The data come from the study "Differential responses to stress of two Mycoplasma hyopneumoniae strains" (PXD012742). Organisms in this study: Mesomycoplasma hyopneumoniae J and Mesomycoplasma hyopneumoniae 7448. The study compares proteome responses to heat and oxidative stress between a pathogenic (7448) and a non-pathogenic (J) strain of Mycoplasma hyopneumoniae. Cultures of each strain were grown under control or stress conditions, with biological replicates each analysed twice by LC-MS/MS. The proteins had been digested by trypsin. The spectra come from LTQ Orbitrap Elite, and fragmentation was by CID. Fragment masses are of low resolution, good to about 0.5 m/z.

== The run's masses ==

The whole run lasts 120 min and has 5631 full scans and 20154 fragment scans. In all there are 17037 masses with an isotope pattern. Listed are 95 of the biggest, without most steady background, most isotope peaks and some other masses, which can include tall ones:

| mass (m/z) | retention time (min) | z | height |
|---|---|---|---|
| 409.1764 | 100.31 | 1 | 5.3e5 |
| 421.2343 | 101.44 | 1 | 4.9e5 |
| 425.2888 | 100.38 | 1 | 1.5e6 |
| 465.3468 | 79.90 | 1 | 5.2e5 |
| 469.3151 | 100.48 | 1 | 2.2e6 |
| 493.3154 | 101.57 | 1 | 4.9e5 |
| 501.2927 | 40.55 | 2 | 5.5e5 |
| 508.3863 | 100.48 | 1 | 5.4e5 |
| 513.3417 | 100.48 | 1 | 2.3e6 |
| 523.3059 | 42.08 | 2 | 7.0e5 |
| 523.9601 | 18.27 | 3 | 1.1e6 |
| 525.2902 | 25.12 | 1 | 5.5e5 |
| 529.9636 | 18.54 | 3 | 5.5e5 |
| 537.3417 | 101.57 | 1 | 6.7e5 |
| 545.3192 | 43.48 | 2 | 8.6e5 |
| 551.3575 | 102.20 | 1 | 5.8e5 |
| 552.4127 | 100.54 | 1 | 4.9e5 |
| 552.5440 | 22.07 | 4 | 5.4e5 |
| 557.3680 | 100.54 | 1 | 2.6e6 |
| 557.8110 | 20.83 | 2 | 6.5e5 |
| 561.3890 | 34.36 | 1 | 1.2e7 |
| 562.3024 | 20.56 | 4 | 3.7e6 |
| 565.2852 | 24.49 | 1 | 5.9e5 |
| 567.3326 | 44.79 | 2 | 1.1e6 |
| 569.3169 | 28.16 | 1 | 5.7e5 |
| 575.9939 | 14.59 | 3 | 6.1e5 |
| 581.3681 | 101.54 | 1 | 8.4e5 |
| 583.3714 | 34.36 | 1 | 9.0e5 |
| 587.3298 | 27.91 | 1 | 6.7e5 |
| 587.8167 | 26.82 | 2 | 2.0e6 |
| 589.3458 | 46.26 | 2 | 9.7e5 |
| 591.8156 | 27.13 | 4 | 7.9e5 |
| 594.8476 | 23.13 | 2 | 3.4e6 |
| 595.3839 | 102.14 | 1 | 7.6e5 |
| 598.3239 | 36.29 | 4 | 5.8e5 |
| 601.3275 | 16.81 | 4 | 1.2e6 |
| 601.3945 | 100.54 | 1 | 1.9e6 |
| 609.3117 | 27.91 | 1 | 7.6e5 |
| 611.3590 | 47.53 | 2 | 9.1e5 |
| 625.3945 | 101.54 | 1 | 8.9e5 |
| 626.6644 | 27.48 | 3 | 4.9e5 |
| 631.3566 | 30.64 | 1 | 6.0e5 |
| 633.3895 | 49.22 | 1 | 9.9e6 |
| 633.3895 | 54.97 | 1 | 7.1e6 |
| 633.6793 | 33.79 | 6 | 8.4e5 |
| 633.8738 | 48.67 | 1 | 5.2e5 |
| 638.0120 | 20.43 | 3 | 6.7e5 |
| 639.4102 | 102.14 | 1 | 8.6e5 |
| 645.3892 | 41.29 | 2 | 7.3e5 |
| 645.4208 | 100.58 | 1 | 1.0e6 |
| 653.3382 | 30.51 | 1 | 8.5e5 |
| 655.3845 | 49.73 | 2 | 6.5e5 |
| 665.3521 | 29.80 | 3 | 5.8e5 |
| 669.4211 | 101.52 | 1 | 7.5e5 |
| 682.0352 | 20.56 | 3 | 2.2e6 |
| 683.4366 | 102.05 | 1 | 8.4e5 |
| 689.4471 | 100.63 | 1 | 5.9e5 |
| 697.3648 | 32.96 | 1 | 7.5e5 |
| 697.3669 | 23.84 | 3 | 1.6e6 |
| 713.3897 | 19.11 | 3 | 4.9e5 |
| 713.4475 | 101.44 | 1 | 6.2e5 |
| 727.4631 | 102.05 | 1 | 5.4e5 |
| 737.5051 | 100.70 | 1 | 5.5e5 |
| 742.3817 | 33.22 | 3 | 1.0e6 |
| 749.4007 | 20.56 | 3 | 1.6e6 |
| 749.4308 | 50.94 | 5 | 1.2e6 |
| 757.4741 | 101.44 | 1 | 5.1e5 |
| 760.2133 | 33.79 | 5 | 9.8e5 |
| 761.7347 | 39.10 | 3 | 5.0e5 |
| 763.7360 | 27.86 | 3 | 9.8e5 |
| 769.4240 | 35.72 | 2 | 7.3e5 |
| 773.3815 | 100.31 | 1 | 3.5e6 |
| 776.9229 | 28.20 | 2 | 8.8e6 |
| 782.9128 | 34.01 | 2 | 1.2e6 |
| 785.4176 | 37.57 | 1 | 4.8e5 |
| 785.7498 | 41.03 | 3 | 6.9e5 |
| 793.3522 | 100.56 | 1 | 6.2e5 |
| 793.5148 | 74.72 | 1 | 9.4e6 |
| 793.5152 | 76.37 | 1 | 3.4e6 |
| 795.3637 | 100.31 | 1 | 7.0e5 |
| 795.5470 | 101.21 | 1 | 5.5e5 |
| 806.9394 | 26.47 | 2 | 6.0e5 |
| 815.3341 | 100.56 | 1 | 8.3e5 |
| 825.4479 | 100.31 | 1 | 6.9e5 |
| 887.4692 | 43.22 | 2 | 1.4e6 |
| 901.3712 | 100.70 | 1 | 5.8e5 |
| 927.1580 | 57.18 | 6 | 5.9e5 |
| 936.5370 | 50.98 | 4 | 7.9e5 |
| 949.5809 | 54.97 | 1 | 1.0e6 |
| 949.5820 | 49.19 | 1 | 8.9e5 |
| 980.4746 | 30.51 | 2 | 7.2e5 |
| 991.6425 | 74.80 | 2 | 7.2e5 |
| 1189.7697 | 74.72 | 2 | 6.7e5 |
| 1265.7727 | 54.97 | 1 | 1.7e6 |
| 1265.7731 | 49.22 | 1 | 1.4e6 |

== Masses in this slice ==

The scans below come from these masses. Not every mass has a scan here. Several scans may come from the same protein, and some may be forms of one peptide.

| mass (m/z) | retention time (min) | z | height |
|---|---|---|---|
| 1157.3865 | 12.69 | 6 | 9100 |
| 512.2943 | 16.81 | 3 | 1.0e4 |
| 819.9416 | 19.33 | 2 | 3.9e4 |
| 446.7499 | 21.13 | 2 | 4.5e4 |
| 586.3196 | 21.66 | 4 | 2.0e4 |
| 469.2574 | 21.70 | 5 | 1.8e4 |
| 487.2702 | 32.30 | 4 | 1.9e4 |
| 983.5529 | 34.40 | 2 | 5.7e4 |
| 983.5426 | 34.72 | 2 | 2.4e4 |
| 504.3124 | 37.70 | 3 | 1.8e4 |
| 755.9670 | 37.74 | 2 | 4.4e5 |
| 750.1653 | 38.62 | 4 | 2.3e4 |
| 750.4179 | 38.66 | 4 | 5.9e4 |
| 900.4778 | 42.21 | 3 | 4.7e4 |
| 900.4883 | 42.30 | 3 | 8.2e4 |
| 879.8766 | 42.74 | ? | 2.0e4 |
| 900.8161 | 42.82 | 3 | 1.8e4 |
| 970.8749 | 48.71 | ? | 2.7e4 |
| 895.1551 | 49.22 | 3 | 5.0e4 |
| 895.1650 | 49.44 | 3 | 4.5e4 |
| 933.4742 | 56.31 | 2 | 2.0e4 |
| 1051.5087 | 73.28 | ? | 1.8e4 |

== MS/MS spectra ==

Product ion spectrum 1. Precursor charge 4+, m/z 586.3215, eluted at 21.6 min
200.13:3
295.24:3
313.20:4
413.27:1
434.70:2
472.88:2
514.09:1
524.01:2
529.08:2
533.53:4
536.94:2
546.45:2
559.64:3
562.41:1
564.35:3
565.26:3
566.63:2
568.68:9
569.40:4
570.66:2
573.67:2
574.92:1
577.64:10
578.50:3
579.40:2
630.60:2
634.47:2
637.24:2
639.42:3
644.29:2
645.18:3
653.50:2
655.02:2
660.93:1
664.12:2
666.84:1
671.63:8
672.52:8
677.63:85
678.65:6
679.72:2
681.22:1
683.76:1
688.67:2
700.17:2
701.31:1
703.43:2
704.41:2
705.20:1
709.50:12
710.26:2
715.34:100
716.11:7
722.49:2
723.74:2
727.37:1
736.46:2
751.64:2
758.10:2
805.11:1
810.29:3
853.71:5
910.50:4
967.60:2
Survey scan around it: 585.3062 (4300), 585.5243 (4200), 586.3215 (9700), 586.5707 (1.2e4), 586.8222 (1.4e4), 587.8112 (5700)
Candidates:
#1 AKLPNISFKYDNQTYKVQGK | high
Source protein: 46 kDa surface antigen (p46, P0C0J8)
Labelled peaks:
200.13:3 (b2)
295.24:3 (b3-H2O)
313.20:4 (b3)
413.27:1 (none)
434.70:2 (none)
472.88:2 (none)
514.09:1 (none)
524.01:2 (none)
529.08:2 (none)
533.53:4 (none)
536.94:2 (none)
546.45:2 (none)
559.64:3 (none)
562.41:1 (none)
564.35:3 (none)
565.26:3 (none)
566.63:2 (none)
568.68:9 (none)
569.40:4 (none)
570.66:2 (none)
573.67:2 (none)
574.92:1 (none)
577.64:10 (none)
578.50:3 (none)
579.40:2 (none)
630.60:2 (none)
634.47:2 (none)
637.24:2 (b6)
639.42:3 (none)
644.29:2 (none)
645.18:3 (y16^3+)
653.50:2 (none)
655.02:2 (none)
660.93:1 (none)
664.12:2 (none)
666.84:1 (none)
671.63:8 (none)
672.52:8 (none)
677.63:85 (y17^3+)
678.65:6 (none)
679.72:2 (none)
681.22:1 (none)
683.76:1 (none)
688.67:2 (none)
700.17:2 (none)
701.31:1 (none)
703.43:2 (none)
704.41:2 (none)
705.20:1 (none)
709.50:12 (y18-NH3^3+ or y18-H2O^3+)
710.26:2 (none)
715.34:100 (y18^3+)
716.11:7 (none)
722.49:2 (none)
723.74:2 (none)
727.37:1 (none)
736.46:2 (none)
751.64:2 (none)
758.10:2 (none)
805.11:1 (none)
810.29:3 (none)
853.71:5 (none)
910.50:4 (none)
967.60:2 (none)

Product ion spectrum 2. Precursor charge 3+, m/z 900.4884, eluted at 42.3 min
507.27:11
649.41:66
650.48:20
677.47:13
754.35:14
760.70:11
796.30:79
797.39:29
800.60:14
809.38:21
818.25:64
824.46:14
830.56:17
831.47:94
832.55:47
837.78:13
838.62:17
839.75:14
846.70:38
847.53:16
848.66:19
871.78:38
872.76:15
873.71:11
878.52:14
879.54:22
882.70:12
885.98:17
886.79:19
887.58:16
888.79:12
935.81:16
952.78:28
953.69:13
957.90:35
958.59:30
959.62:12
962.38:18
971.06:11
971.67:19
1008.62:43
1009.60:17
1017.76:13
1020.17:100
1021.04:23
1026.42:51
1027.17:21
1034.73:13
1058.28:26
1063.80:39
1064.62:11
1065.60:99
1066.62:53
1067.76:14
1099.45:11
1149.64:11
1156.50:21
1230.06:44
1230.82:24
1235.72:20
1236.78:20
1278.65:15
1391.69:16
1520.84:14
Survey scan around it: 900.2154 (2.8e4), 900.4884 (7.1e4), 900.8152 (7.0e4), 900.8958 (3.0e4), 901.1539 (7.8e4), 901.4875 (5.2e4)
Candidates:
#1 LQFNAGQAKPGPALAGLGIVM[Oxidation]PEFTR | high
Source protein: Large ribosomal subunit protein uL11 (rplK, Q4A7R2)
Labelled peaks:
507.27:11 (none)
649.41:66 (y5)
650.48:20 (y5 iso1)
677.47:13 (none)
754.35:14 (none)
760.70:11 (none)
796.30:79 (y6)
797.39:29 (y6 iso1)
800.60:14 (none)
809.38:21 (none)
818.25:64 (b17^2+)
824.46:14 (none)
830.56:17 (b8)
831.47:94 (none)
832.55:47 (none)
837.78:13 (none)
838.62:17 (none)
839.75:14 (none)
846.70:38 (b18^2+)
847.53:16 (none)
848.66:19 (none)
871.78:38 (y17^2+)
872.76:15 (none)
873.71:11 (none)
878.52:14 (y7-NH3)
879.54:22 (none)
882.70:12 (none)
885.98:17 (none)
886.79:19 (none)
887.58:16 (none)
888.79:12 (none)
935.81:16 (y18^2+)
952.78:28 (b20^2+)
953.69:13 (none)
957.90:35 (none)
958.59:30 (b9)
959.62:12 (b9 iso1)
962.38:18 (none)
971.06:11 (y19^2+)
971.67:19 (none)
1008.62:43 (y8)
1009.60:17 (y8 iso1)
1017.76:13 (none)
1020.17:100 (none)
1021.04:23 (none)
1026.42:51 (b21^2+)
1027.17:21 (none)
1034.73:13 (none)
1058.28:26 (none)
1063.80:39 (y21^2+)
1064.62:11 (none)
1065.60:99 (y9)
1066.62:53 (y9 iso1)
1067.76:14 (none)
1099.45:11 (y22^2+)
1149.64:11 (none)
1156.50:21 (y23^2+)
1230.06:44 (y24^2+)
1230.82:24 (none)
1235.72:20 (y11)
1236.78:20 (none)
1278.65:15 (none)
1391.69:16 (none)
1520.84:14 (none)

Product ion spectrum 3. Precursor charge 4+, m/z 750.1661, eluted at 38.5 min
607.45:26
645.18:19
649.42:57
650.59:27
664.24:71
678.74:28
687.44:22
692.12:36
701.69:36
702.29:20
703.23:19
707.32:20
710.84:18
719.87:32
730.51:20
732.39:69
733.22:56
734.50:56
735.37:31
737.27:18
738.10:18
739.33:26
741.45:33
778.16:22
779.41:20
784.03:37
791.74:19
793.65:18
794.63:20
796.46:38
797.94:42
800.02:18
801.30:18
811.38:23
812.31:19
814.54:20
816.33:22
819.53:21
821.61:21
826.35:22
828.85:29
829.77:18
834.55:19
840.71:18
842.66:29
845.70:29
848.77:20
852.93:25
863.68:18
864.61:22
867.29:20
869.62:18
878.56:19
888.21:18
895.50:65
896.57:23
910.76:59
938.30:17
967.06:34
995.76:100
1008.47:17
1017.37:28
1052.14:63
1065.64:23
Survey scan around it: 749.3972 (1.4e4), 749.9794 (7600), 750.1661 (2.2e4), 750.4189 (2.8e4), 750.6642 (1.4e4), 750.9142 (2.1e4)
Compared with scan 2, the neutral mass is about 298.19 Da heavier. The peaks in common include scan 2's y5, y6, y8 and y9. Shifted by that mass, divided by the ion's charge: that scan's b18^2+ to 995.76 (b21^2+ here).
Candidates:
#1 VAKLQFNAGQAKPGPALAGLGIVM[Oxidation]PEFTR | fairly high
Source protein: Large ribosomal subunit protein uL11 (rplK, Q4A7R2)
Labelled peaks:
607.45:26 (none)
645.18:19 (none)
649.42:57 (y5)
650.59:27 (y5 iso1)
664.24:71 (b21^3+)
678.74:28 (none)
687.44:22 (b6)
692.12:36 (none)
701.69:36 (none)
702.29:20 (none)
703.23:19 (none)
707.32:20 (none)
710.84:18 (none)
719.87:32 (none)
730.51:20 (none)
732.39:69 (none)
733.22:56 (none)
734.50:56 (none)
735.37:31 (none)
737.27:18 (none)
738.10:18 (none)
739.33:26 (none)
741.45:33 (none)
778.16:22 (none)
779.41:20 (none)
784.03:37 (b24^3+)
791.74:19 (none)
793.65:18 (none)
794.63:20 (y15^2+)
796.46:38 (y6)
797.94:42 (none)
800.02:18 (none)
801.30:18 (none)
811.38:23 (none)
812.31:19 (none)
814.54:20 (none)
816.33:22 (none)
819.53:21 (none)
821.61:21 (none)
826.35:22 (none)
828.85:29 (none)
829.77:18 (none)
834.55:19 (none)
840.71:18 (none)
842.66:29 (none)
845.70:29 (none)
848.77:20 (none)
852.93:25 (none)
863.68:18 (none)
864.61:22 (none)
867.29:20 (none)
869.62:18 (none)
878.56:19 (none)
888.21:18 (none)
895.50:65 (y7)
896.57:23 (y7 iso1)
910.76:59 (b19^2+)
938.30:17 (none)
967.06:34 (b20^2+ or y28^3+)
995.76:100 (b21^2+)
1008.47:17 (y8)
1017.37:28 (none)
1052.14:63 (b22^2+)
1065.64:23 (y9)

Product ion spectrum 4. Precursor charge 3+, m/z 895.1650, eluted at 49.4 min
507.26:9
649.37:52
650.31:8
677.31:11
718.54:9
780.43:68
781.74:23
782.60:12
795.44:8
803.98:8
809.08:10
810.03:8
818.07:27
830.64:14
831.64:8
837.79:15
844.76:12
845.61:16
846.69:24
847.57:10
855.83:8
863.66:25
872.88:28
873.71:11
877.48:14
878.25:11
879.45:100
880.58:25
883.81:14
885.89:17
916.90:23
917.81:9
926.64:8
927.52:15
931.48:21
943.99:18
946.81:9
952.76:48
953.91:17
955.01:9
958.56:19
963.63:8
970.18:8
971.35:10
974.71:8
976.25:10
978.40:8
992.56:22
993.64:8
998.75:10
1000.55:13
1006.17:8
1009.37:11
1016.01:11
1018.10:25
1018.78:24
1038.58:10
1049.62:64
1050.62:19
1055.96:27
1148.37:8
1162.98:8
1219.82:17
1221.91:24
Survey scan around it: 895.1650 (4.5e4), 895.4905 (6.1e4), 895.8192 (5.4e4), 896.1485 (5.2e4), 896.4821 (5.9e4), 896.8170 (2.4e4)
Against scan 2, the neutral mass is about 15.97 Da lighter. Shared peaks include scan 2's b9, b17^2+, b18^2+, b20^2+ and y5. Shifted by that mass, divided by the ion's charge: scan 2's y6 to 780.43, y8 to 992.56, y9 to 1049.62, y11 to 1219.82, y17^2+ to 863.66.
Candidates:
#1 LQFNAGQAKPGPALAGLGIVMPEFTR | fairly high
Source protein: Large ribosomal subunit protein uL11 (rplK, Q4A7R2)
Labelled peaks:
507.26:9 (none)
649.37:52 (y5)
650.31:8 (y5 iso1)
677.31:11 (none)
718.54:9 (none)
780.43:68 (y6)
781.74:23 (none)
782.60:12 (none)
795.44:8 (none)
803.98:8 (none)
809.08:10 (none)
810.03:8 (none)
818.07:27 (b17^2+)
830.64:14 (none)
831.64:8 (none)
837.79:15 (none)
844.76:12 (none)
845.61:16 (none)
846.69:24 (b18^2+)
847.57:10 (none)
855.83:8 (none)
863.66:25 (y17^2+)
872.88:28 (none)
873.71:11 (none)
877.48:14 (none)
878.25:11 (none)
879.45:100 (y7)
880.58:25 (y7 iso1)
883.81:14 (none)
885.89:17 (none)
916.90:23 (none)
917.81:9 (none)
926.64:8 (none)
927.52:15 (y18^2+)
931.48:21 (none)
943.99:18 (none)
946.81:9 (none)
952.76:48 (b20^2+)
953.91:17 (none)
955.01:9 (none)
958.56:19 (b9)
963.63:8 (none)
970.18:8 (none)
971.35:10 (none)
974.71:8 (none)
976.25:10 (none)
978.40:8 (none)
992.56:22 (y8)
993.64:8 (y8 iso1)
998.75:10 (none)
1000.55:13 (none)
1006.17:8 (none)
1009.37:11 (none)
1016.01:11 (none)
1018.10:25 (b21^2+ or y20-H2O^2+)
1018.78:24 (none)
1038.58:10 (b10-NH3)
1049.62:64 (y9)
1050.62:19 (y9 iso1)
1055.96:27 (none)
1148.37:8 (y23^2+)
1162.98:8 (none)
1219.82:17 (y11)
1221.91:24 (y24^2+)

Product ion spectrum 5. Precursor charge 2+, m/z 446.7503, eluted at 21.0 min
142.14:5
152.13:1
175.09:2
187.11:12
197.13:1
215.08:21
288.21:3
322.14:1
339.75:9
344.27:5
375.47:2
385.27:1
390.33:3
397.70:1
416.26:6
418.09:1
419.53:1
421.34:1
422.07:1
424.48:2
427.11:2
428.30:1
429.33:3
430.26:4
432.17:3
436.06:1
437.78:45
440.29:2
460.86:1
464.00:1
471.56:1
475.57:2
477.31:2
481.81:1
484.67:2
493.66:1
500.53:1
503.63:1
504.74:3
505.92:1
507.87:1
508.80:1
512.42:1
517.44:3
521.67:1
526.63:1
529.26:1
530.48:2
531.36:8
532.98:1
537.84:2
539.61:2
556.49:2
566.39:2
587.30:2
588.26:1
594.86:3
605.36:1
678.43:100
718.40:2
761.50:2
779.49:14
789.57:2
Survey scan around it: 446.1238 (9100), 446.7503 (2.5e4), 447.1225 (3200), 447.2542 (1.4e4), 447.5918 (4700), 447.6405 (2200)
Candidates:
#1 ITFDQLR | high
Source protein: Large ribosomal subunit protein uL11 (rplK, Q4A7R2)
Labelled peaks:
142.14:5 (none)
152.13:1 (none)
175.09:2 (y1)
187.11:12 (a2)
197.13:1 (none)
215.08:21 (b2)
288.21:3 (y2)
322.14:1 (none)
339.75:9 (y5^2+)
344.27:5 (b3-H2O)
375.47:2 (none)
385.27:1 (none)
390.33:3 (y6^2+)
397.70:1 (none)
416.26:6 (y3)
418.09:1 (none)
419.53:1 (none)
421.34:1 (none)
422.07:1 (none)
424.48:2 (none)
427.11:2 (none)
428.30:1 (none)
429.33:3 (none)
430.26:4 (none)
432.17:3 (none)
436.06:1 (none)
437.78:45 (precursor-H2O^2+)
440.29:2 (none)
460.86:1 (none)
464.00:1 (none)
471.56:1 (none)
475.57:2 (none)
477.31:2 (b4)
481.81:1 (none)
484.67:2 (none)
493.66:1 (none)
500.53:1 (none)
503.63:1 (none)
504.74:3 (none)
505.92:1 (none)
507.87:1 (none)
508.80:1 (none)
512.42:1 (none)
517.44:3 (none)
521.67:1 (none)
526.63:1 (none)
529.26:1 (none)
530.48:2 (none)
531.36:8 (y4)
532.98:1 (none)
537.84:2 (none)
539.61:2 (none)
556.49:2 (none)
566.39:2 (none)
587.30:2 (b5-H2O)
588.26:1 (none)
594.86:3 (none)
605.36:1 (none)
678.43:100 (y5)
718.40:2 (none)
761.50:2 (none)
779.49:14 (y6)
789.57:2 (none)

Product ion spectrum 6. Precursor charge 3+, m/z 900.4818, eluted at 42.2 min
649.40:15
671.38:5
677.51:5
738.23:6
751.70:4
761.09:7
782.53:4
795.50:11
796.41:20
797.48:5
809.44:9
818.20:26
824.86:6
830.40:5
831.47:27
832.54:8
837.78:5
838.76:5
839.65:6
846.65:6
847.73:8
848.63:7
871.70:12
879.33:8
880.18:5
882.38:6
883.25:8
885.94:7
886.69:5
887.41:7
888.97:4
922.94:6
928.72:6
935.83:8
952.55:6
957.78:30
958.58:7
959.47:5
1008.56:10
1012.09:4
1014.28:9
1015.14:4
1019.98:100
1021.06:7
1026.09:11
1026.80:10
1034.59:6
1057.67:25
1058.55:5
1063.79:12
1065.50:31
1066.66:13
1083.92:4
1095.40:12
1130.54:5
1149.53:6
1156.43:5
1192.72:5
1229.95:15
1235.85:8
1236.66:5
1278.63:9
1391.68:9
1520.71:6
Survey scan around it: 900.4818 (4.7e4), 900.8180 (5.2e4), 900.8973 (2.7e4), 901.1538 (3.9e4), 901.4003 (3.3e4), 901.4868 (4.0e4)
The same precursor as scan 2 and at about the same time. Shared peaks include that scan's y5, y6, y8, y9, y11, y17^2+, y21^2+ and y24^2+.
Candidates:
#1 LQFNAGQAKPGPALAGLGIVM[Oxidation]PEFTR | fairly high
Source protein: Large ribosomal subunit protein uL11 (rplK, Q4A7R2)
Labelled peaks:
649.40:15 (y5)
671.38:5 (none)
677.51:5 (none)
738.23:6 (none)
751.70:4 (none)
761.09:7 (none)
782.53:4 (none)
795.50:11 (none)
796.41:20 (y6)
797.48:5 (y6 iso1)
809.44:9 (b17-NH3^2+ or b17-H2O^2+)
818.20:26 (b17^2+)
824.86:6 (none)
830.40:5 (b8)
831.47:27 (none)
832.54:8 (none)
837.78:5 (none)
838.76:5 (none)
839.65:6 (none)
846.65:6 (b18^2+)
847.73:8 (none)
848.63:7 (none)
871.70:12 (y17^2+)
879.33:8 (none)
880.18:5 (none)
882.38:6 (none)
883.25:8 (none)
885.94:7 (none)
886.69:5 (none)
887.41:7 (none)
888.97:4 (none)
922.94:6 (none)
928.72:6 (none)
935.83:8 (none)
952.55:6 (b20^2+)
957.78:30 (none)
958.58:7 (none)
959.47:5 (none)
1008.56:10 (y8)
1012.09:4 (none)
1014.28:9 (none)
1015.14:4 (none)
1019.98:100 (none)
1021.06:7 (none)
1026.09:11 (b21^2+ or y20-H2O^2+)
1026.80:10 (none)
1034.59:6 (none)
1057.67:25 (none)
1058.55:5 (none)
1063.79:12 (y21^2+)
1065.50:31 (y9)
1066.66:13 (y9 iso1)
1083.92:4 (none)
1095.40:12 (none)
1130.54:5 (none)
1149.53:6 (none)
1156.43:5 (none)
1192.72:5 (b12-NH3)
1229.95:15 (y24^2+)
1235.85:8 (y11)
1236.66:5 (y11 iso1)
1278.63:9 (none)
1391.68:9 (none)
1520.71:6 (none)

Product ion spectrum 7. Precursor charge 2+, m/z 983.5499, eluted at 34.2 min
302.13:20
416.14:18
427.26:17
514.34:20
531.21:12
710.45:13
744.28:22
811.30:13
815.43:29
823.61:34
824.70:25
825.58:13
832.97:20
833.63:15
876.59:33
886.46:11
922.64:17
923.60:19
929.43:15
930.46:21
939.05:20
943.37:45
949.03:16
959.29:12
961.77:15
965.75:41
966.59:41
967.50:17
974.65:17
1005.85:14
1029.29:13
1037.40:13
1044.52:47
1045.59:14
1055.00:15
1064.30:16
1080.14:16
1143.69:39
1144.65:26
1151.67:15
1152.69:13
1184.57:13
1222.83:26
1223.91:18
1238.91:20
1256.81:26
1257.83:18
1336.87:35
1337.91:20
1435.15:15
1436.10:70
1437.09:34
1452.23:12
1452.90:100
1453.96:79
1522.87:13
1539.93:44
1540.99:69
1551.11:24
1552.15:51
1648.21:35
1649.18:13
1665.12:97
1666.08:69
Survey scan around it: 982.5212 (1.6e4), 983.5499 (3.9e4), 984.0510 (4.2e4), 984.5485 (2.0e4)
Candidates:
#1 TILVSPVIVTKANVDNPDA | high
Source protein: 46 kDa surface antigen (p46, P0C0J8)
Labelled peaks:
302.13:20 (y3)
416.14:18 (y4)
427.26:17 (b4)
514.34:20 (b5)
531.21:12 (y5)
710.45:13 (b7)
744.28:22 (y7)
811.30:13 (none)
815.43:29 (y8)
823.61:34 (b8)
824.70:25 (none)
825.58:13 (none)
832.97:20 (none)
833.63:15 (none)
876.59:33 (y17^2+)
886.46:11 (none)
922.64:17 (b9)
923.60:19 (none)
929.43:15 (none)
930.46:21 (none)
939.05:20 (none)
943.37:45 (y9)
949.03:16 (none)
959.29:12 (none)
961.77:15 (none)
965.75:41 (none)
966.59:41 (none)
967.50:17 (none)
974.65:17 (precursor-H2O^2+)
1005.85:14 (b10-H2O)
1029.29:13 (none)
1037.40:13 (none)
1044.52:47 (y10)
1045.59:14 (y10 iso1)
1055.00:15 (none)
1064.30:16 (none)
1080.14:16 (none)
1143.69:39 (y11)
1144.65:26 (y11 iso1)
1151.67:15 (b11)
1152.69:13 (b11 iso1)
1184.57:13 (none)
1222.83:26 (b12)
1223.91:18 (b12 iso1)
1238.91:20 (none)
1256.81:26 (y12)
1257.83:18 (y12 iso1)
1336.87:35 (b13)
1337.91:20 (b13 iso1)
1435.15:15 (none)
1436.10:70 (b14)
1437.09:34 (b14 iso1)
1452.23:12 (none)
1452.90:100 (y14)
1453.96:79 (y14 iso1)
1522.87:13 (none)
1539.93:44 (y15)
1540.99:69 (none)
1551.11:24 (b15)
1552.15:51 (none)
1648.21:35 (none)
1649.18:13 (none)
1665.12:97 (b16)
1666.08:69 (b16 iso1)

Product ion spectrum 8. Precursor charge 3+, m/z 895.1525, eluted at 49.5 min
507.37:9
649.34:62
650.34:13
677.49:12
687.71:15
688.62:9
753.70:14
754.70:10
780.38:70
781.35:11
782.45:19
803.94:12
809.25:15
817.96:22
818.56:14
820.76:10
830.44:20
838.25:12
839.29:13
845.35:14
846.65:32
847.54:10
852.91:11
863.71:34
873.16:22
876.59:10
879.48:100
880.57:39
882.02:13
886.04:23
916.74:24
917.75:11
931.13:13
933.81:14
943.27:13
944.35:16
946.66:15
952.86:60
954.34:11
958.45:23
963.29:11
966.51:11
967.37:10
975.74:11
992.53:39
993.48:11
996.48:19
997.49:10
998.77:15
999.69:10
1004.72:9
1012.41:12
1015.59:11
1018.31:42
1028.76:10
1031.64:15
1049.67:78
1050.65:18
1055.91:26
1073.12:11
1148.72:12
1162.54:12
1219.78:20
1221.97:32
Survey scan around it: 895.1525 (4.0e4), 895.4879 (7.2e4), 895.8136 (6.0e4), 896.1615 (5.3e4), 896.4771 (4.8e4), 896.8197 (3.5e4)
Same precursor as scan 4 and at about the same time. Recurring here: scan 4's y5, y6, y7, y8, y9, y11, y17^2+ and y24^2+.
Candidates:
#1 LQFNAGQAKPGPALAGLGIVMPEFTR | fairly high
Source protein: Large ribosomal subunit protein uL11 (rplK, Q4A7R2)
Labelled peaks:
507.37:9 (none)
649.34:62 (y5)
650.34:13 (y5 iso1)
677.49:12 (none)
687.71:15 (none)
688.62:9 (none)
753.70:14 (none)
754.70:10 (none)
780.38:70 (y6)
781.35:11 (y6 iso1)
782.45:19 (none)
803.94:12 (none)
809.25:15 (none)
817.96:22 (b17^2+)
818.56:14 (none)
820.76:10 (none)
830.44:20 (b8)
838.25:12 (none)
839.29:13 (none)
845.35:14 (none)
846.65:32 (b18^2+)
847.54:10 (none)
852.91:11 (none)
863.71:34 (y17^2+)
873.16:22 (none)
876.59:10 (none)
879.48:100 (y7)
880.57:39 (y7 iso1)
882.02:13 (none)
886.04:23 (none)
916.74:24 (none)
917.75:11 (none)
931.13:13 (none)
933.81:14 (none)
943.27:13 (none)
944.35:16 (none)
946.66:15 (none)
952.86:60 (b20^2+)
954.34:11 (none)
958.45:23 (b9)
963.29:11 (y19^2+)
966.51:11 (none)
967.37:10 (none)
975.74:11 (none)
992.53:39 (y8)
993.48:11 (y8 iso1)
996.48:19 (none)
997.49:10 (none)
998.77:15 (none)
999.69:10 (none)
1004.72:9 (none)
1012.41:12 (none)
1015.59:11 (none)
1018.31:42 (b21^2+)
1028.76:10 (none)
1031.64:15 (none)
1049.67:78 (y9)
1050.65:18 (y9 iso1)
1055.91:26 (none)
1073.12:11 (none)
1148.72:12 (none)
1162.54:12 (y10)
1219.78:20 (y11)
1221.97:32 (y24^2+)

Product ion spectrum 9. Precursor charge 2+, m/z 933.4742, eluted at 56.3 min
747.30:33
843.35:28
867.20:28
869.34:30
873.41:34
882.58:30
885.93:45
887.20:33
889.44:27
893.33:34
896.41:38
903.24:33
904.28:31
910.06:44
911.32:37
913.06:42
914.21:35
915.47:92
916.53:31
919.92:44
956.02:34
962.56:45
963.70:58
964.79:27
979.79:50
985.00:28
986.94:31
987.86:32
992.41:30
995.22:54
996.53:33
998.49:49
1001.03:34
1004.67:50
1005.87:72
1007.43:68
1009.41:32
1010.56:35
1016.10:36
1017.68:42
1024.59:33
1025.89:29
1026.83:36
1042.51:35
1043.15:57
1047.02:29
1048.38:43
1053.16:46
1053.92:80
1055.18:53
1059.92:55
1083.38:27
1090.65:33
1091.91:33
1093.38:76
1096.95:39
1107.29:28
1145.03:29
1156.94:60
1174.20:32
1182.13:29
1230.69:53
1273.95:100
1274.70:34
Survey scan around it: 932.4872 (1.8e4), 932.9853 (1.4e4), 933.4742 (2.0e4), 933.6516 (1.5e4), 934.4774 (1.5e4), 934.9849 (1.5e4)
Candidates: none found

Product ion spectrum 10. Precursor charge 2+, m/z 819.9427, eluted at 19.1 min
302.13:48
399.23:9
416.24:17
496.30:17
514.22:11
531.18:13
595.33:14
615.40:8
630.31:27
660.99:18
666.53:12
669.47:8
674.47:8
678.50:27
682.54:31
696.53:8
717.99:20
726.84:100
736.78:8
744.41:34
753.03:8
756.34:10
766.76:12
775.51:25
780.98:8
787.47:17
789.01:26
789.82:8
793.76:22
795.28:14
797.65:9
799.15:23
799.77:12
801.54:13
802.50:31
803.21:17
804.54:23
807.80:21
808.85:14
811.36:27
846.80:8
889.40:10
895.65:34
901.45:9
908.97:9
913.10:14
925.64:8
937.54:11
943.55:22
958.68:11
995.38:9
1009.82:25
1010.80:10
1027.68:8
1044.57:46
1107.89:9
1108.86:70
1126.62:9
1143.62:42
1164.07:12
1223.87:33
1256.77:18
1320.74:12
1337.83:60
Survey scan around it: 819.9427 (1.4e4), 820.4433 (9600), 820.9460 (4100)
Against scan 7, this peptide measures about 327.21 Da lighter. Recurring here: scan 7's y3, y4, y5, y7, y9, y10, y11 and y12. Shifted by that mass: that scan's b8 to 496.30 (b5 here), b9 to 595.33 (b6 here), b12 to 895.65 (b9 here), b13 to 1009.82 (b10 here), b14 to 1108.86 (b11 here).
Candidates:
#1 VSPVIVTKANVDNPDA | high
Source protein: 46 kDa surface antigen (p46, P0C0J8)
Labelled peaks:
302.13:48 (y3)
399.23:9 (y4-NH3)
416.24:17 (y4)
496.30:17 (b5)
514.22:11 (y5-NH3)
531.18:13 (y5)
595.33:14 (b6)
615.40:8 (none)
630.31:27 (y6)
660.99:18 (none)
666.53:12 (none)
669.47:8 (b13^2+ or y13-H2O^2+)
674.47:8 (none)
678.50:27 (b7-H2O)
682.54:31 (none)
696.53:8 (b7)
717.99:20 (b14^2+ or y14-H2O^2+)
726.84:100 (y14^2+)
736.78:8 (none)
744.41:34 (y7)
753.03:8 (none)
756.34:10 (none)
766.76:12 (none)
775.51:25 (b15^2+)
780.98:8 (none)
787.47:17 (none)
789.01:26 (none)
789.82:8 (none)
793.76:22 (none)
795.28:14 (none)
797.65:9 (none)
799.15:23 (none)
799.77:12 (none)
801.54:13 (none)
802.50:31 (none)
803.21:17 (none)
804.54:23 (none)
807.80:21 (none)
808.85:14 (none)
811.36:27 (none)
846.80:8 (none)
889.40:10 (none)
895.65:34 (b9)
901.45:9 (none)
908.97:9 (none)
913.10:14 (none)
925.64:8 (none)
937.54:11 (none)
943.55:22 (y9)
958.68:11 (none)
995.38:9 (none)
1009.82:25 (b10)
1010.80:10 (b10 iso1)
1027.68:8 (none)
1044.57:46 (y10)
1107.89:9 (none)
1108.86:70 (b11)
1126.62:9 (y11-NH3)
1143.62:42 (y11)
1164.07:12 (none)
1223.87:33 (b12)
1256.77:18 (y12)
1320.74:12 (b13-NH3)
1337.83:60 (b13)

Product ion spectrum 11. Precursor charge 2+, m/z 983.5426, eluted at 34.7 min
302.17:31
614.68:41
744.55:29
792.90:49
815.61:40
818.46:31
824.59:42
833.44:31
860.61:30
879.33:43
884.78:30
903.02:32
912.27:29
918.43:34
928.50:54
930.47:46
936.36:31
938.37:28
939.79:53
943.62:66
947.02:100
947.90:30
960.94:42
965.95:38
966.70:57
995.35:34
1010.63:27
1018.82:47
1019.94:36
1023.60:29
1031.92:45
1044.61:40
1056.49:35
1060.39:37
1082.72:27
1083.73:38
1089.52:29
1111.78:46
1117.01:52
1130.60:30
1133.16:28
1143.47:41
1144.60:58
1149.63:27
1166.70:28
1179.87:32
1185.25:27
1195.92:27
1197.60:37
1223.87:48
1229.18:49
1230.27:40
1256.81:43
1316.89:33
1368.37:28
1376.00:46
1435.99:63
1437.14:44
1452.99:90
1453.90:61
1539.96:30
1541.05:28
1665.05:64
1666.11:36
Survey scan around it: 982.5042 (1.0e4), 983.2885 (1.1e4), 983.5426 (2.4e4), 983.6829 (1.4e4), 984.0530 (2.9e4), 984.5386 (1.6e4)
The same precursor as scan 7 and at about the same time. The peaks in common include that scan's y3, y7, y8, y9, y10, y12, y14 and y15.
Candidates:
#1 TILVSPVIVTKANVDNPDA | high
Source protein: 46 kDa surface antigen (p46, P0C0J8)
Labelled peaks:
302.17:31 (y3)
614.68:41 (none)
744.55:29 (y7)
792.90:49 (none)
815.61:40 (y8)
818.46:31 (none)
824.59:42 (none)
833.44:31 (none)
860.61:30 (none)
879.33:43 (none)
884.78:30 (none)
903.02:32 (none)
912.27:29 (none)
918.43:34 (none)
928.50:54 (none)
930.47:46 (none)
936.36:31 (none)
938.37:28 (none)
939.79:53 (none)
943.62:66 (y9)
947.02:100 (none)
947.90:30 (none)
960.94:42 (none)
965.95:38 (none)
966.70:57 (none)
995.35:34 (none)
1010.63:27 (none)
1018.82:47 (none)
1019.94:36 (none)
1023.60:29 (b10)
1031.92:45 (none)
1044.61:40 (y10)
1056.49:35 (none)
1060.39:37 (none)
1082.72:27 (none)
1083.73:38 (none)
1089.52:29 (none)
1111.78:46 (none)
1117.01:52 (none)
1130.60:30 (none)
1133.16:28 (none)
1143.47:41 (none)
1144.60:58 (none)
1149.63:27 (none)
1166.70:28 (none)
1179.87:32 (none)
1185.25:27 (none)
1195.92:27 (none)
1197.60:37 (none)
1223.87:48 (none)
1229.18:49 (none)
1230.27:40 (none)
1256.81:43 (y12)
1316.89:33 (none)
1368.37:28 (none)
1376.00:46 (none)
1435.99:63 (b14)
1437.14:44 (b14 iso1)
1452.99:90 (y14)
1453.90:61 (y14 iso1)
1539.96:30 (y15)
1541.05:28 (y15 iso1)
1665.05:64 (b16)
1666.11:36 (b16 iso1)

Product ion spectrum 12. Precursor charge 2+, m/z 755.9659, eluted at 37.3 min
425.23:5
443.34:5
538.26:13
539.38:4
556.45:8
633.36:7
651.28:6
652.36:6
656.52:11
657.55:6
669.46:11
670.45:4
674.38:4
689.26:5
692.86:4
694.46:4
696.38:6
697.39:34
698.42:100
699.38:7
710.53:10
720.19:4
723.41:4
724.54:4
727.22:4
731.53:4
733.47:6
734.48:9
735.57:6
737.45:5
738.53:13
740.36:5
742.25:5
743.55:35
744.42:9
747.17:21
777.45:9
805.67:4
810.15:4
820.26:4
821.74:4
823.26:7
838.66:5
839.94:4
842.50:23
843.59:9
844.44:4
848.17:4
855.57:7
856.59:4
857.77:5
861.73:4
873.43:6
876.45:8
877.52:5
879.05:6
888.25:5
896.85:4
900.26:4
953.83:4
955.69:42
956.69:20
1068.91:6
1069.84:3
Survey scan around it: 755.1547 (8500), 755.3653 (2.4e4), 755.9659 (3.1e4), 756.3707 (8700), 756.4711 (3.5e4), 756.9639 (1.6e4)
Candidates:
#1 NINTILVSPVIVTK | fairly high
Source protein: 46 kDa surface antigen (p46, P0C0J8)
Labelled peaks:
425.23:5 (b4-H2O)
443.34:5 (none)
538.26:13 (b5-H2O)
539.38:4 (none)
556.45:8 (b5)
633.36:7 (none)
651.28:6 (none)
652.36:6 (none)
656.52:11 (y6)
657.55:6 (y6 iso1)
669.46:11 (b6)
670.45:4 (b6 iso1)
674.38:4 (none)
689.26:5 (none)
692.86:4 (none)
694.46:4 (none)
696.38:6 (none)
697.39:34 (none)
698.42:100 (none)
699.38:7 (none)
710.53:10 (none)
720.19:4 (none)
723.41:4 (none)
724.54:4 (none)
727.22:4 (none)
731.53:4 (none)
733.47:6 (none)
734.48:9 (none)
735.57:6 (none)
737.45:5 (none)
738.53:13 (none)
740.36:5 (none)
742.25:5 (none)
743.55:35 (y7)
744.42:9 (y7 iso1)
747.17:21 (precursor-H2O^2+)
777.45:9 (none)
805.67:4 (none)
810.15:4 (none)
820.26:4 (none)
821.74:4 (none)
823.26:7 (none)
838.66:5 (none)
839.94:4 (none)
842.50:23 (y8)
843.59:9 (y8 iso1)
844.44:4 (none)
848.17:4 (none)
855.57:7 (b8)
856.59:4 (b8 iso1)
857.77:5 (none)
861.73:4 (none)
873.43:6 (none)
876.45:8 (none)
877.52:5 (none)
879.05:6 (none)
888.25:5 (none)
896.85:4 (none)
900.26:4 (none)
953.83:4 (none)
955.69:42 (y9)
956.69:20 (y9 iso1)
1068.91:6 (none)
1069.84:3 (none)

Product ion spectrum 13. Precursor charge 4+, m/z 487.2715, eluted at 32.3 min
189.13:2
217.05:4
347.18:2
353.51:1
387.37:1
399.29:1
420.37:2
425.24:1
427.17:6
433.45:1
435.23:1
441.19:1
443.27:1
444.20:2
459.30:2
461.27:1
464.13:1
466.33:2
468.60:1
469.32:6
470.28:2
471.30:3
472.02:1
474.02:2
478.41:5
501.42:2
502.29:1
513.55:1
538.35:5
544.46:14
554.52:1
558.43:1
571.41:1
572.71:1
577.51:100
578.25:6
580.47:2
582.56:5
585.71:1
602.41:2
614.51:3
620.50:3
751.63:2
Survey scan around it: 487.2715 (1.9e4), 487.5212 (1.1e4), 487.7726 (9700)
Candidates:
#1 SEVENELKAKLPNISFK | low
Source protein: 46 kDa surface antigen (p46, P0C0J8), if the peptide is right
Labelled peaks:
189.13:2 (a2)
217.05:4 (b2)
347.18:2 (none)
353.51:1 (none)
387.37:1 (none)
399.29:1 (none)
420.37:2 (none)
425.24:1 (none)
427.17:6 (b4-H2O)
433.45:1 (none)
435.23:1 (none)
441.19:1 (none)
443.27:1 (none)
444.20:2 (none)
459.30:2 (none)
461.27:1 (none)
464.13:1 (none)
466.33:2 (none)
468.60:1 (none)
469.32:6 (none)
470.28:2 (none)
471.30:3 (none)
472.02:1 (none)
474.02:2 (none)
478.41:5 (none)
501.42:2 (none)
502.29:1 (none)
513.55:1 (none)
538.35:5 (none)
544.46:14 (y14^3+)
554.52:1 (none)
558.43:1 (none)
571.41:1 (none)
572.71:1 (none)
577.51:100 (y15^3+)
578.25:6 (none)
580.47:2 (none)
582.56:5 (none)
585.71:1 (none)
602.41:2 (none)
614.51:3 (none)
620.50:3 (y16^3+)
751.63:2 (none)

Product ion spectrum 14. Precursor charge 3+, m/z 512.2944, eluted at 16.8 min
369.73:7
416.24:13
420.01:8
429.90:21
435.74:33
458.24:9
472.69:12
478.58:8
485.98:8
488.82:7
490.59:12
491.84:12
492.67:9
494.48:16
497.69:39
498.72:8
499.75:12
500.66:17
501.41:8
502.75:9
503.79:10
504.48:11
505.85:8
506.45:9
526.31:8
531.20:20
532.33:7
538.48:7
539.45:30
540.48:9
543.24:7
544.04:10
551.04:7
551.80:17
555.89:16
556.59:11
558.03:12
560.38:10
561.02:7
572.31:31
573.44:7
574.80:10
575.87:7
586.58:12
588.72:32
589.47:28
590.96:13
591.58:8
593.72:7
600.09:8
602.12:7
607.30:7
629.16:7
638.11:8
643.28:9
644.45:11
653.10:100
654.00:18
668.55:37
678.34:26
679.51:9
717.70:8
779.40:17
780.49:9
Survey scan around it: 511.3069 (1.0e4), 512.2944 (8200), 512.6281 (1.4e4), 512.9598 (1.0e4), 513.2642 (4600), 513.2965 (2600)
Relative to scan 5, the neutral mass is about 642.38 Da heavier. Recurring here: that scan's y3, y4, y5 and y6.
Candidates:
#1 TEKVGKITFDQLR | high
Source protein: Large ribosomal subunit protein uL11 (rplK, Q4A7R2)
Labelled peaks:
369.73:7 (none)
416.24:13 (y3)
420.01:8 (none)
429.90:21 (none)
435.74:33 (y11^3+)
458.24:9 (b4)
472.69:12 (none)
478.58:8 (none)
485.98:8 (none)
488.82:7 (none)
490.59:12 (none)
491.84:12 (none)
492.67:9 (none)
494.48:16 (none)
497.69:39 (none)
498.72:8 (none)
499.75:12 (none)
500.66:17 (none)
501.41:8 (none)
502.75:9 (b9^2+)
503.79:10 (none)
504.48:11 (none)
505.85:8 (none)
506.45:9 (precursor-H2O^3+)
526.31:8 (none)
531.20:20 (y4)
532.33:7 (y4 iso1)
538.48:7 (none)
539.45:30 (y9^2+)
540.48:9 (none)
543.24:7 (none)
544.04:10 (none)
551.04:7 (none)
551.80:17 (none)
555.89:16 (none)
556.59:11 (none)
558.03:12 (none)
560.38:10 (b10^2+)
561.02:7 (none)
572.31:31 (none)
573.44:7 (none)
574.80:10 (none)
575.87:7 (none)
586.58:12 (none)
588.72:32 (y10^2+)
589.47:28 (none)
590.96:13 (none)
591.58:8 (none)
593.72:7 (none)
600.09:8 (none)
602.12:7 (none)
607.30:7 (none)
629.16:7 (none)
638.11:8 (none)
643.28:9 (b6)
644.45:11 (none)
653.10:100 (y11^2+)
654.00:18 (none)
668.55:37 (none)
678.34:26 (y5)
679.51:9 (y5 iso1)
717.70:8 (y12^2+)
779.40:17 (y6)
780.49:9 (y6 iso1)

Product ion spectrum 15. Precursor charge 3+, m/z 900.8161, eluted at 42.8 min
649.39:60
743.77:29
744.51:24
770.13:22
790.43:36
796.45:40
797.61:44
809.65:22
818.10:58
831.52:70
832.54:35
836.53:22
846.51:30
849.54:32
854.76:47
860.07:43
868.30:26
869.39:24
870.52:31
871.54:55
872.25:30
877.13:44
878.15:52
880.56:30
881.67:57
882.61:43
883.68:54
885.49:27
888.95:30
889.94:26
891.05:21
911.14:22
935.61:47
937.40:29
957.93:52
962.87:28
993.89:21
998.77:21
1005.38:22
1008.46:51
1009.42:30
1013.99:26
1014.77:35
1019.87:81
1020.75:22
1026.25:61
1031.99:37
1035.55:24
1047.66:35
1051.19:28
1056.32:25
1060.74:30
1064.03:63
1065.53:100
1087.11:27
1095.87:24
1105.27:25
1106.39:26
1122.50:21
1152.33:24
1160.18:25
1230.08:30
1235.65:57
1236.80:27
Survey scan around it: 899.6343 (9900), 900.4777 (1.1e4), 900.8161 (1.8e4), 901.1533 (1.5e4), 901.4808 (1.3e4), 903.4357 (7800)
Against scan 2, the neutral mass is about 0.98 Da heavier. The peaks in common include scan 2's y6, y8, y9, y11, y17^2+, y18^2+, y21^2+ and y24^2+.
Candidates:
#1 LQFNAGQ[Deamidated]AKPGPALAGLGIVM[Oxidation]PEFTR | low
#2 LQFNAGQAKPGPALAGLGIVM[Oxidation]PEFTR selected as M+1 | very low
#3 LQFN[Deamidated]AGQAKPGPALAGLGIVM[Oxidation]PEFTR | very low
Source protein: Large ribosomal subunit protein uL11 (rplK, Q4A7R2)
Labelled peaks (first sequence):
649.39:60 (y5)
743.77:29 (none)
744.51:24 (none)
770.13:22 (none)
790.43:36 (none)
796.45:40 (y6)
797.61:44 (none)
809.65:22 (b17-H2O^2+)
818.10:58 (none)
831.52:70 (b8)
832.54:35 (b8 iso1)
836.53:22 (none)
846.51:30 (none)
849.54:32 (none)
854.76:47 (none)
860.07:43 (none)
868.30:26 (none)
869.39:24 (none)
870.52:31 (none)
871.54:55 (y17^2+)
872.25:30 (none)
877.13:44 (none)
878.15:52 (none)
880.56:30 (none)
881.67:57 (none)
882.61:43 (none)
883.68:54 (none)
885.49:27 (none)
888.95:30 (none)
889.94:26 (none)
891.05:21 (none)
911.14:22 (none)
935.61:47 (y18^2+)
937.40:29 (none)
957.93:52 (none)
962.87:28 (none)
993.89:21 (none)
998.77:21 (none)
1005.38:22 (none)
1008.46:51 (y8)
1009.42:30 (y8 iso1)
1013.99:26 (none)
1014.77:35 (none)
1019.87:81 (none)
1020.75:22 (none)
1026.25:61 (none)
1031.99:37 (none)
1035.55:24 (y20^2+)
1047.66:35 (none)
1051.19:28 (none)
1056.32:25 (none)
1060.74:30 (none)
1064.03:63 (y21^2+)
1065.53:100 (y9)
1087.11:27 (none)
1095.87:24 (none)
1105.27:25 (none)
1106.39:26 (none)
1122.50:21 (none)
1152.33:24 (none)
1160.18:25 (none)
1230.08:30 (y24^2+)
1235.65:57 (y11)
1236.80:27 (y11 iso1)

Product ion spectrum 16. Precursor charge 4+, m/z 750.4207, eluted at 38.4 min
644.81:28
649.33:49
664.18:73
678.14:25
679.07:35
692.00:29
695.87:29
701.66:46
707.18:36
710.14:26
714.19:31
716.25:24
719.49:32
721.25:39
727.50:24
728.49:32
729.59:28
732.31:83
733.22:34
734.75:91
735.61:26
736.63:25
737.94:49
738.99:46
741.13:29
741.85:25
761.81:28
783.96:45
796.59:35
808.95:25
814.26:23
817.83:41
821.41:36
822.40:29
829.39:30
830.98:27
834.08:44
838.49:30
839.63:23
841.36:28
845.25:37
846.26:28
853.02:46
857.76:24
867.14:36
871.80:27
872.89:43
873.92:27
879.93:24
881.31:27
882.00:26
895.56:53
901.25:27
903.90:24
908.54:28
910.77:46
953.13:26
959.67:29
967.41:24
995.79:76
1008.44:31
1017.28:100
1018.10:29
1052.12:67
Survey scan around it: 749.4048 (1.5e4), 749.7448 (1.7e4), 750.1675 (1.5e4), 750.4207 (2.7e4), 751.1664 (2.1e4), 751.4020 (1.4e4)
Candidates:
#1 VAKLQFNAGQAKPGPALAGLGIVM[Oxidation]PEFTR selected as M+1 | fairly high
Source protein: Large ribosomal subunit protein uL11 (rplK, Q4A7R2)
Labelled peaks:
644.81:28 (none)
649.33:49 (y5)
664.18:73 (none)
678.14:25 (none)
679.07:35 (none)
692.00:29 (none)
695.87:29 (none)
701.66:46 (none)
707.18:36 (none)
710.14:26 (none)
714.19:31 (none)
716.25:24 (none)
719.49:32 (none)
721.25:39 (none)
727.50:24 (none)
728.49:32 (none)
729.59:28 (none)
732.31:83 (none)
733.22:34 (none)
734.75:91 (none)
735.61:26 (none)
736.63:25 (none)
737.94:49 (none)
738.99:46 (none)
741.13:29 (none)
741.85:25 (none)
761.81:28 (none)
783.96:45 (none)
796.59:35 (y6)
808.95:25 (none)
814.26:23 (none)
817.83:41 (none)
821.41:36 (none)
822.40:29 (none)
829.39:30 (none)
830.98:27 (none)
834.08:44 (none)
838.49:30 (none)
839.63:23 (none)
841.36:28 (none)
845.25:37 (none)
846.26:28 (none)
853.02:46 (none)
857.76:24 (none)
867.14:36 (none)
871.80:27 (y17^2+)
872.89:43 (none)
873.92:27 (none)
879.93:24 (none)
881.31:27 (none)
882.00:26 (none)
895.56:53 (y7)
901.25:27 (none)
903.90:24 (none)
908.54:28 (none)
910.77:46 (b19^2+)
953.13:26 (none)
959.67:29 (none)
967.41:24 (none)
995.79:76 (b21^2+)
1008.44:31 (none)
1017.28:100 (none)
1018.10:29 (none)
1052.12:67 (none)

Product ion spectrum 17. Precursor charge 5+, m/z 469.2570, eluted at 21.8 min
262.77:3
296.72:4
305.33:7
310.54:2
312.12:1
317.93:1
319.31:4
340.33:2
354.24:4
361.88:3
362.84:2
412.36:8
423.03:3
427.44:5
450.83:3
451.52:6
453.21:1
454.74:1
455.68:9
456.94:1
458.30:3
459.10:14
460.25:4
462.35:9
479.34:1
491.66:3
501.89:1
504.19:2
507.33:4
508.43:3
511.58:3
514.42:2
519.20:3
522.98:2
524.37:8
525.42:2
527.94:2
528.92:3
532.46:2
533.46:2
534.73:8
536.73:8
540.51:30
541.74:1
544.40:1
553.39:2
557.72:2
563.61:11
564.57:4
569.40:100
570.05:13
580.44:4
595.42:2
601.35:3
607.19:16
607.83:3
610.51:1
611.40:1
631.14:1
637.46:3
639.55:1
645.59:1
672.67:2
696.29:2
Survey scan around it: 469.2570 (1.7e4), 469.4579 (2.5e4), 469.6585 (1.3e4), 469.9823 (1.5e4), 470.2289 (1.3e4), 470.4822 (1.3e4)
Candidates:
#1 AKLPNISFKYDNQTYKVQGK | high
Source protein: 46 kDa surface antigen (p46, P0C0J8)
Labelled peaks:
262.77:3 (none)
296.72:4 (none)
305.33:7 (none)
310.54:2 (none)
312.12:1 (none)
317.93:1 (none)
319.31:4 (none)
340.33:2 (none)
354.24:4 (none)
361.88:3 (none)
362.84:2 (none)
412.36:8 (none)
423.03:3 (none)
427.44:5 (none)
450.83:3 (none)
451.52:6 (none)
453.21:1 (none)
454.74:1 (none)
455.68:9 (none)
456.94:1 (none)
458.30:3 (none)
459.10:14 (none)
460.25:4 (none)
462.35:9 (none)
479.34:1 (none)
491.66:3 (none)
501.89:1 (none)
504.19:2 (none)
507.33:4 (none)
508.43:3 (none)
511.58:3 (none)
514.42:2 (none)
519.20:3 (none)
522.98:2 (none)
524.37:8 (b5)
525.42:2 (b5 iso1)
527.94:2 (none)
528.92:3 (none)
532.46:2 (none)
533.46:2 (none)
534.73:8 (none)
536.73:8 (none)
540.51:30 (y13^3+)
541.74:1 (none)
544.40:1 (none)
553.39:2 (none)
557.72:2 (none)
563.61:11 (none)
564.57:4 (none)
569.40:100 (y14^3+)
570.05:13 (none)
580.44:4 (none)
595.42:2 (none)
601.35:3 (none)
607.19:16 (y15^3+)
607.83:3 (none)
610.51:1 (none)
611.40:1 (none)
631.14:1 (none)
637.46:3 (b6)
639.55:1 (none)
645.59:1 (none)
672.67:2 (none)
696.29:2 (none)

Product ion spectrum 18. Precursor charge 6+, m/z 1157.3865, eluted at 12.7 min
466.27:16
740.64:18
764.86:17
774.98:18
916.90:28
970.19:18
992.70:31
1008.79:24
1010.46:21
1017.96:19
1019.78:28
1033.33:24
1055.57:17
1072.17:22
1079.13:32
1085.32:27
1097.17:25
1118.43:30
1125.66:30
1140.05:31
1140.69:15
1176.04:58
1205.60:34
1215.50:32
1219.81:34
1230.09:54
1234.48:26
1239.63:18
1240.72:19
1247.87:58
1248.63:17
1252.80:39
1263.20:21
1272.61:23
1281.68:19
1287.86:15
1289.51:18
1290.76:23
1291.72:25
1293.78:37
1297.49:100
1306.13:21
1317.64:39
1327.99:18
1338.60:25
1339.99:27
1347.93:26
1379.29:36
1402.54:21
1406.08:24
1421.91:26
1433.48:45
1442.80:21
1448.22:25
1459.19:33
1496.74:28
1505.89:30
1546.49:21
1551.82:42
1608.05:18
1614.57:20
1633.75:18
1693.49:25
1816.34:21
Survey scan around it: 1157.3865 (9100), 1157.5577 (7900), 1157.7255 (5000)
Candidates: unknown

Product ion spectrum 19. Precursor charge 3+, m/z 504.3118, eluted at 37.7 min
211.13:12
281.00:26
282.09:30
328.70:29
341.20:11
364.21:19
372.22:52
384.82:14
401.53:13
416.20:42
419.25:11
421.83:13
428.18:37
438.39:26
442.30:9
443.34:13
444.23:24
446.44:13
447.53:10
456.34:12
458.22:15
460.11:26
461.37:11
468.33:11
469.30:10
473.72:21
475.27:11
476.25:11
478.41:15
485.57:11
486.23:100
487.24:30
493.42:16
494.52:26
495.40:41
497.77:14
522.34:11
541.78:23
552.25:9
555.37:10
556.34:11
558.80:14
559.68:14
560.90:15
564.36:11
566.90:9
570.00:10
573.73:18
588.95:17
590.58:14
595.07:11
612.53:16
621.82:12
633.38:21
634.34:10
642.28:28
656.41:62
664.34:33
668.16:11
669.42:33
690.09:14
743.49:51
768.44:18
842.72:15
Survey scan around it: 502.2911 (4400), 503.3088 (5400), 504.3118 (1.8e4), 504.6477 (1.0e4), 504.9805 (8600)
Same neutral mass as scan 12, at another charge and at about the same time. Recurring here: that scan's b5, b6, y6 and y7.
Candidates:
#1 NINTILVSPVIVTK | high
Source protein: 46 kDa surface antigen (p46, P0C0J8)
Labelled peaks:
211.13:12 (b2-NH3)
281.00:26 (none)
282.09:30 (none)
328.70:29 (none)
341.20:11 (none)
364.21:19 (none)
372.22:52 (y7^2+)
384.82:14 (b7^2+)
401.53:13 (none)
416.20:42 (none)
419.25:11 (none)
421.83:13 (y8^2+)
428.18:37 (b8^2+)
438.39:26 (none)
442.30:9 (y4-H2O)
443.34:13 (none)
444.23:24 (none)
446.44:13 (none)
447.53:10 (none)
456.34:12 (none)
458.22:15 (none)
460.11:26 (none)
461.37:11 (none)
468.33:11 (none)
469.30:10 (none)
473.72:21 (none)
475.27:11 (none)
476.25:11 (none)
478.41:15 (y9^2+)
485.57:11 (none)
486.23:100 (none)
487.24:30 (none)
493.42:16 (none)
494.52:26 (none)
495.40:41 (none)
497.77:14 (none)
522.34:11 (none)
541.78:23 (none)
552.25:9 (none)
555.37:10 (none)
556.34:11 (b5)
558.80:14 (none)
559.68:14 (none)
560.90:15 (none)
564.36:11 (none)
566.90:9 (none)
570.00:10 (none)
573.73:18 (none)
588.95:17 (none)
590.58:14 (none)
595.07:11 (none)
612.53:16 (none)
621.82:12 (none)
633.38:21 (none)
634.34:10 (none)
642.28:28 (none)
656.41:62 (y6)
664.34:33 (none)
668.16:11 (none)
669.42:33 (b6)
690.09:14 (none)
743.49:51 (y7)
768.44:18 (b7)
842.72:15 (none)

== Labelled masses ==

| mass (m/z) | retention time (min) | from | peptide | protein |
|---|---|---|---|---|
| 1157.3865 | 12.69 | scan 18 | not assigned | - |
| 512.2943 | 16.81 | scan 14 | TEKVGKITFDQLR | rplK |
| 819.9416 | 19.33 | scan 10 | VSPVIVTKANVDNPDA | p46 |
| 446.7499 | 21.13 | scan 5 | ITFDQLR | rplK |
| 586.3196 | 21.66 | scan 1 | AKLPNISFKYDNQTYKVQGK | p46 |
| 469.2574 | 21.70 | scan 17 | AKLPNISFKYDNQTYKVQGK | p46 |
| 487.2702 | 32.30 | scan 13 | SEVENELKAKLPNISFK (uncertain) | p46, if the peptide is right |
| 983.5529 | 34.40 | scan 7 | TILVSPVIVTKANVDNPDA | p46 |
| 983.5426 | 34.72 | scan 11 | TILVSPVIVTKANVDNPDA | p46 |
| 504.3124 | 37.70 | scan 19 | NINTILVSPVIVTK | p46 |
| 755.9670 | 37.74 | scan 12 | NINTILVSPVIVTK | p46 |
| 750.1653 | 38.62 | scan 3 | VAKLQFNAGQAKPGPALAGLGIVM[Oxidation]PEFTR | rplK |
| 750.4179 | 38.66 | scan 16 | VAKLQFNAGQAKPGPALAGLGIVM[Oxidation]PEFTR selected as M+1 | rplK |
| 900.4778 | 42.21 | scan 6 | LQFNAGQAKPGPALAGLGIVM[Oxidation]PEFTR | rplK |
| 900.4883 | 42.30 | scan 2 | LQFNAGQAKPGPALAGLGIVM[Oxidation]PEFTR | rplK |
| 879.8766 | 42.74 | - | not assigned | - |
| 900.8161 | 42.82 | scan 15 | LQFNAGQ[Deamidated]AKPGPALAGLGIVM[Oxidation]PEFTR (modification uncertain) | rplK |
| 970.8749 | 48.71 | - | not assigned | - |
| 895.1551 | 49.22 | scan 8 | LQFNAGQAKPGPALAGLGIVMPEFTR | rplK |
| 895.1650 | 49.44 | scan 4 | LQFNAGQAKPGPALAGLGIVMPEFTR | rplK |
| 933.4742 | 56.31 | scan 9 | not assigned | - |
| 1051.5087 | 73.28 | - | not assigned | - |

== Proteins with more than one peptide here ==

- Scans 1, 7, 10, 11, 12, 17 and 19: 4 peptides of 46 kDa surface antigen (p46, P0C0J8). These scans cover residues 375-416 of its 416 residues. Scan 13 may belong here too.
- Scans 2, 3, 4, 5, 6, 8, 14, 15 and 16: 4 peptides of Large ribosomal subunit protein uL11 (rplK, Q4A7R2). These scans cover residues 9-37 and 91-103 of its 149 residues.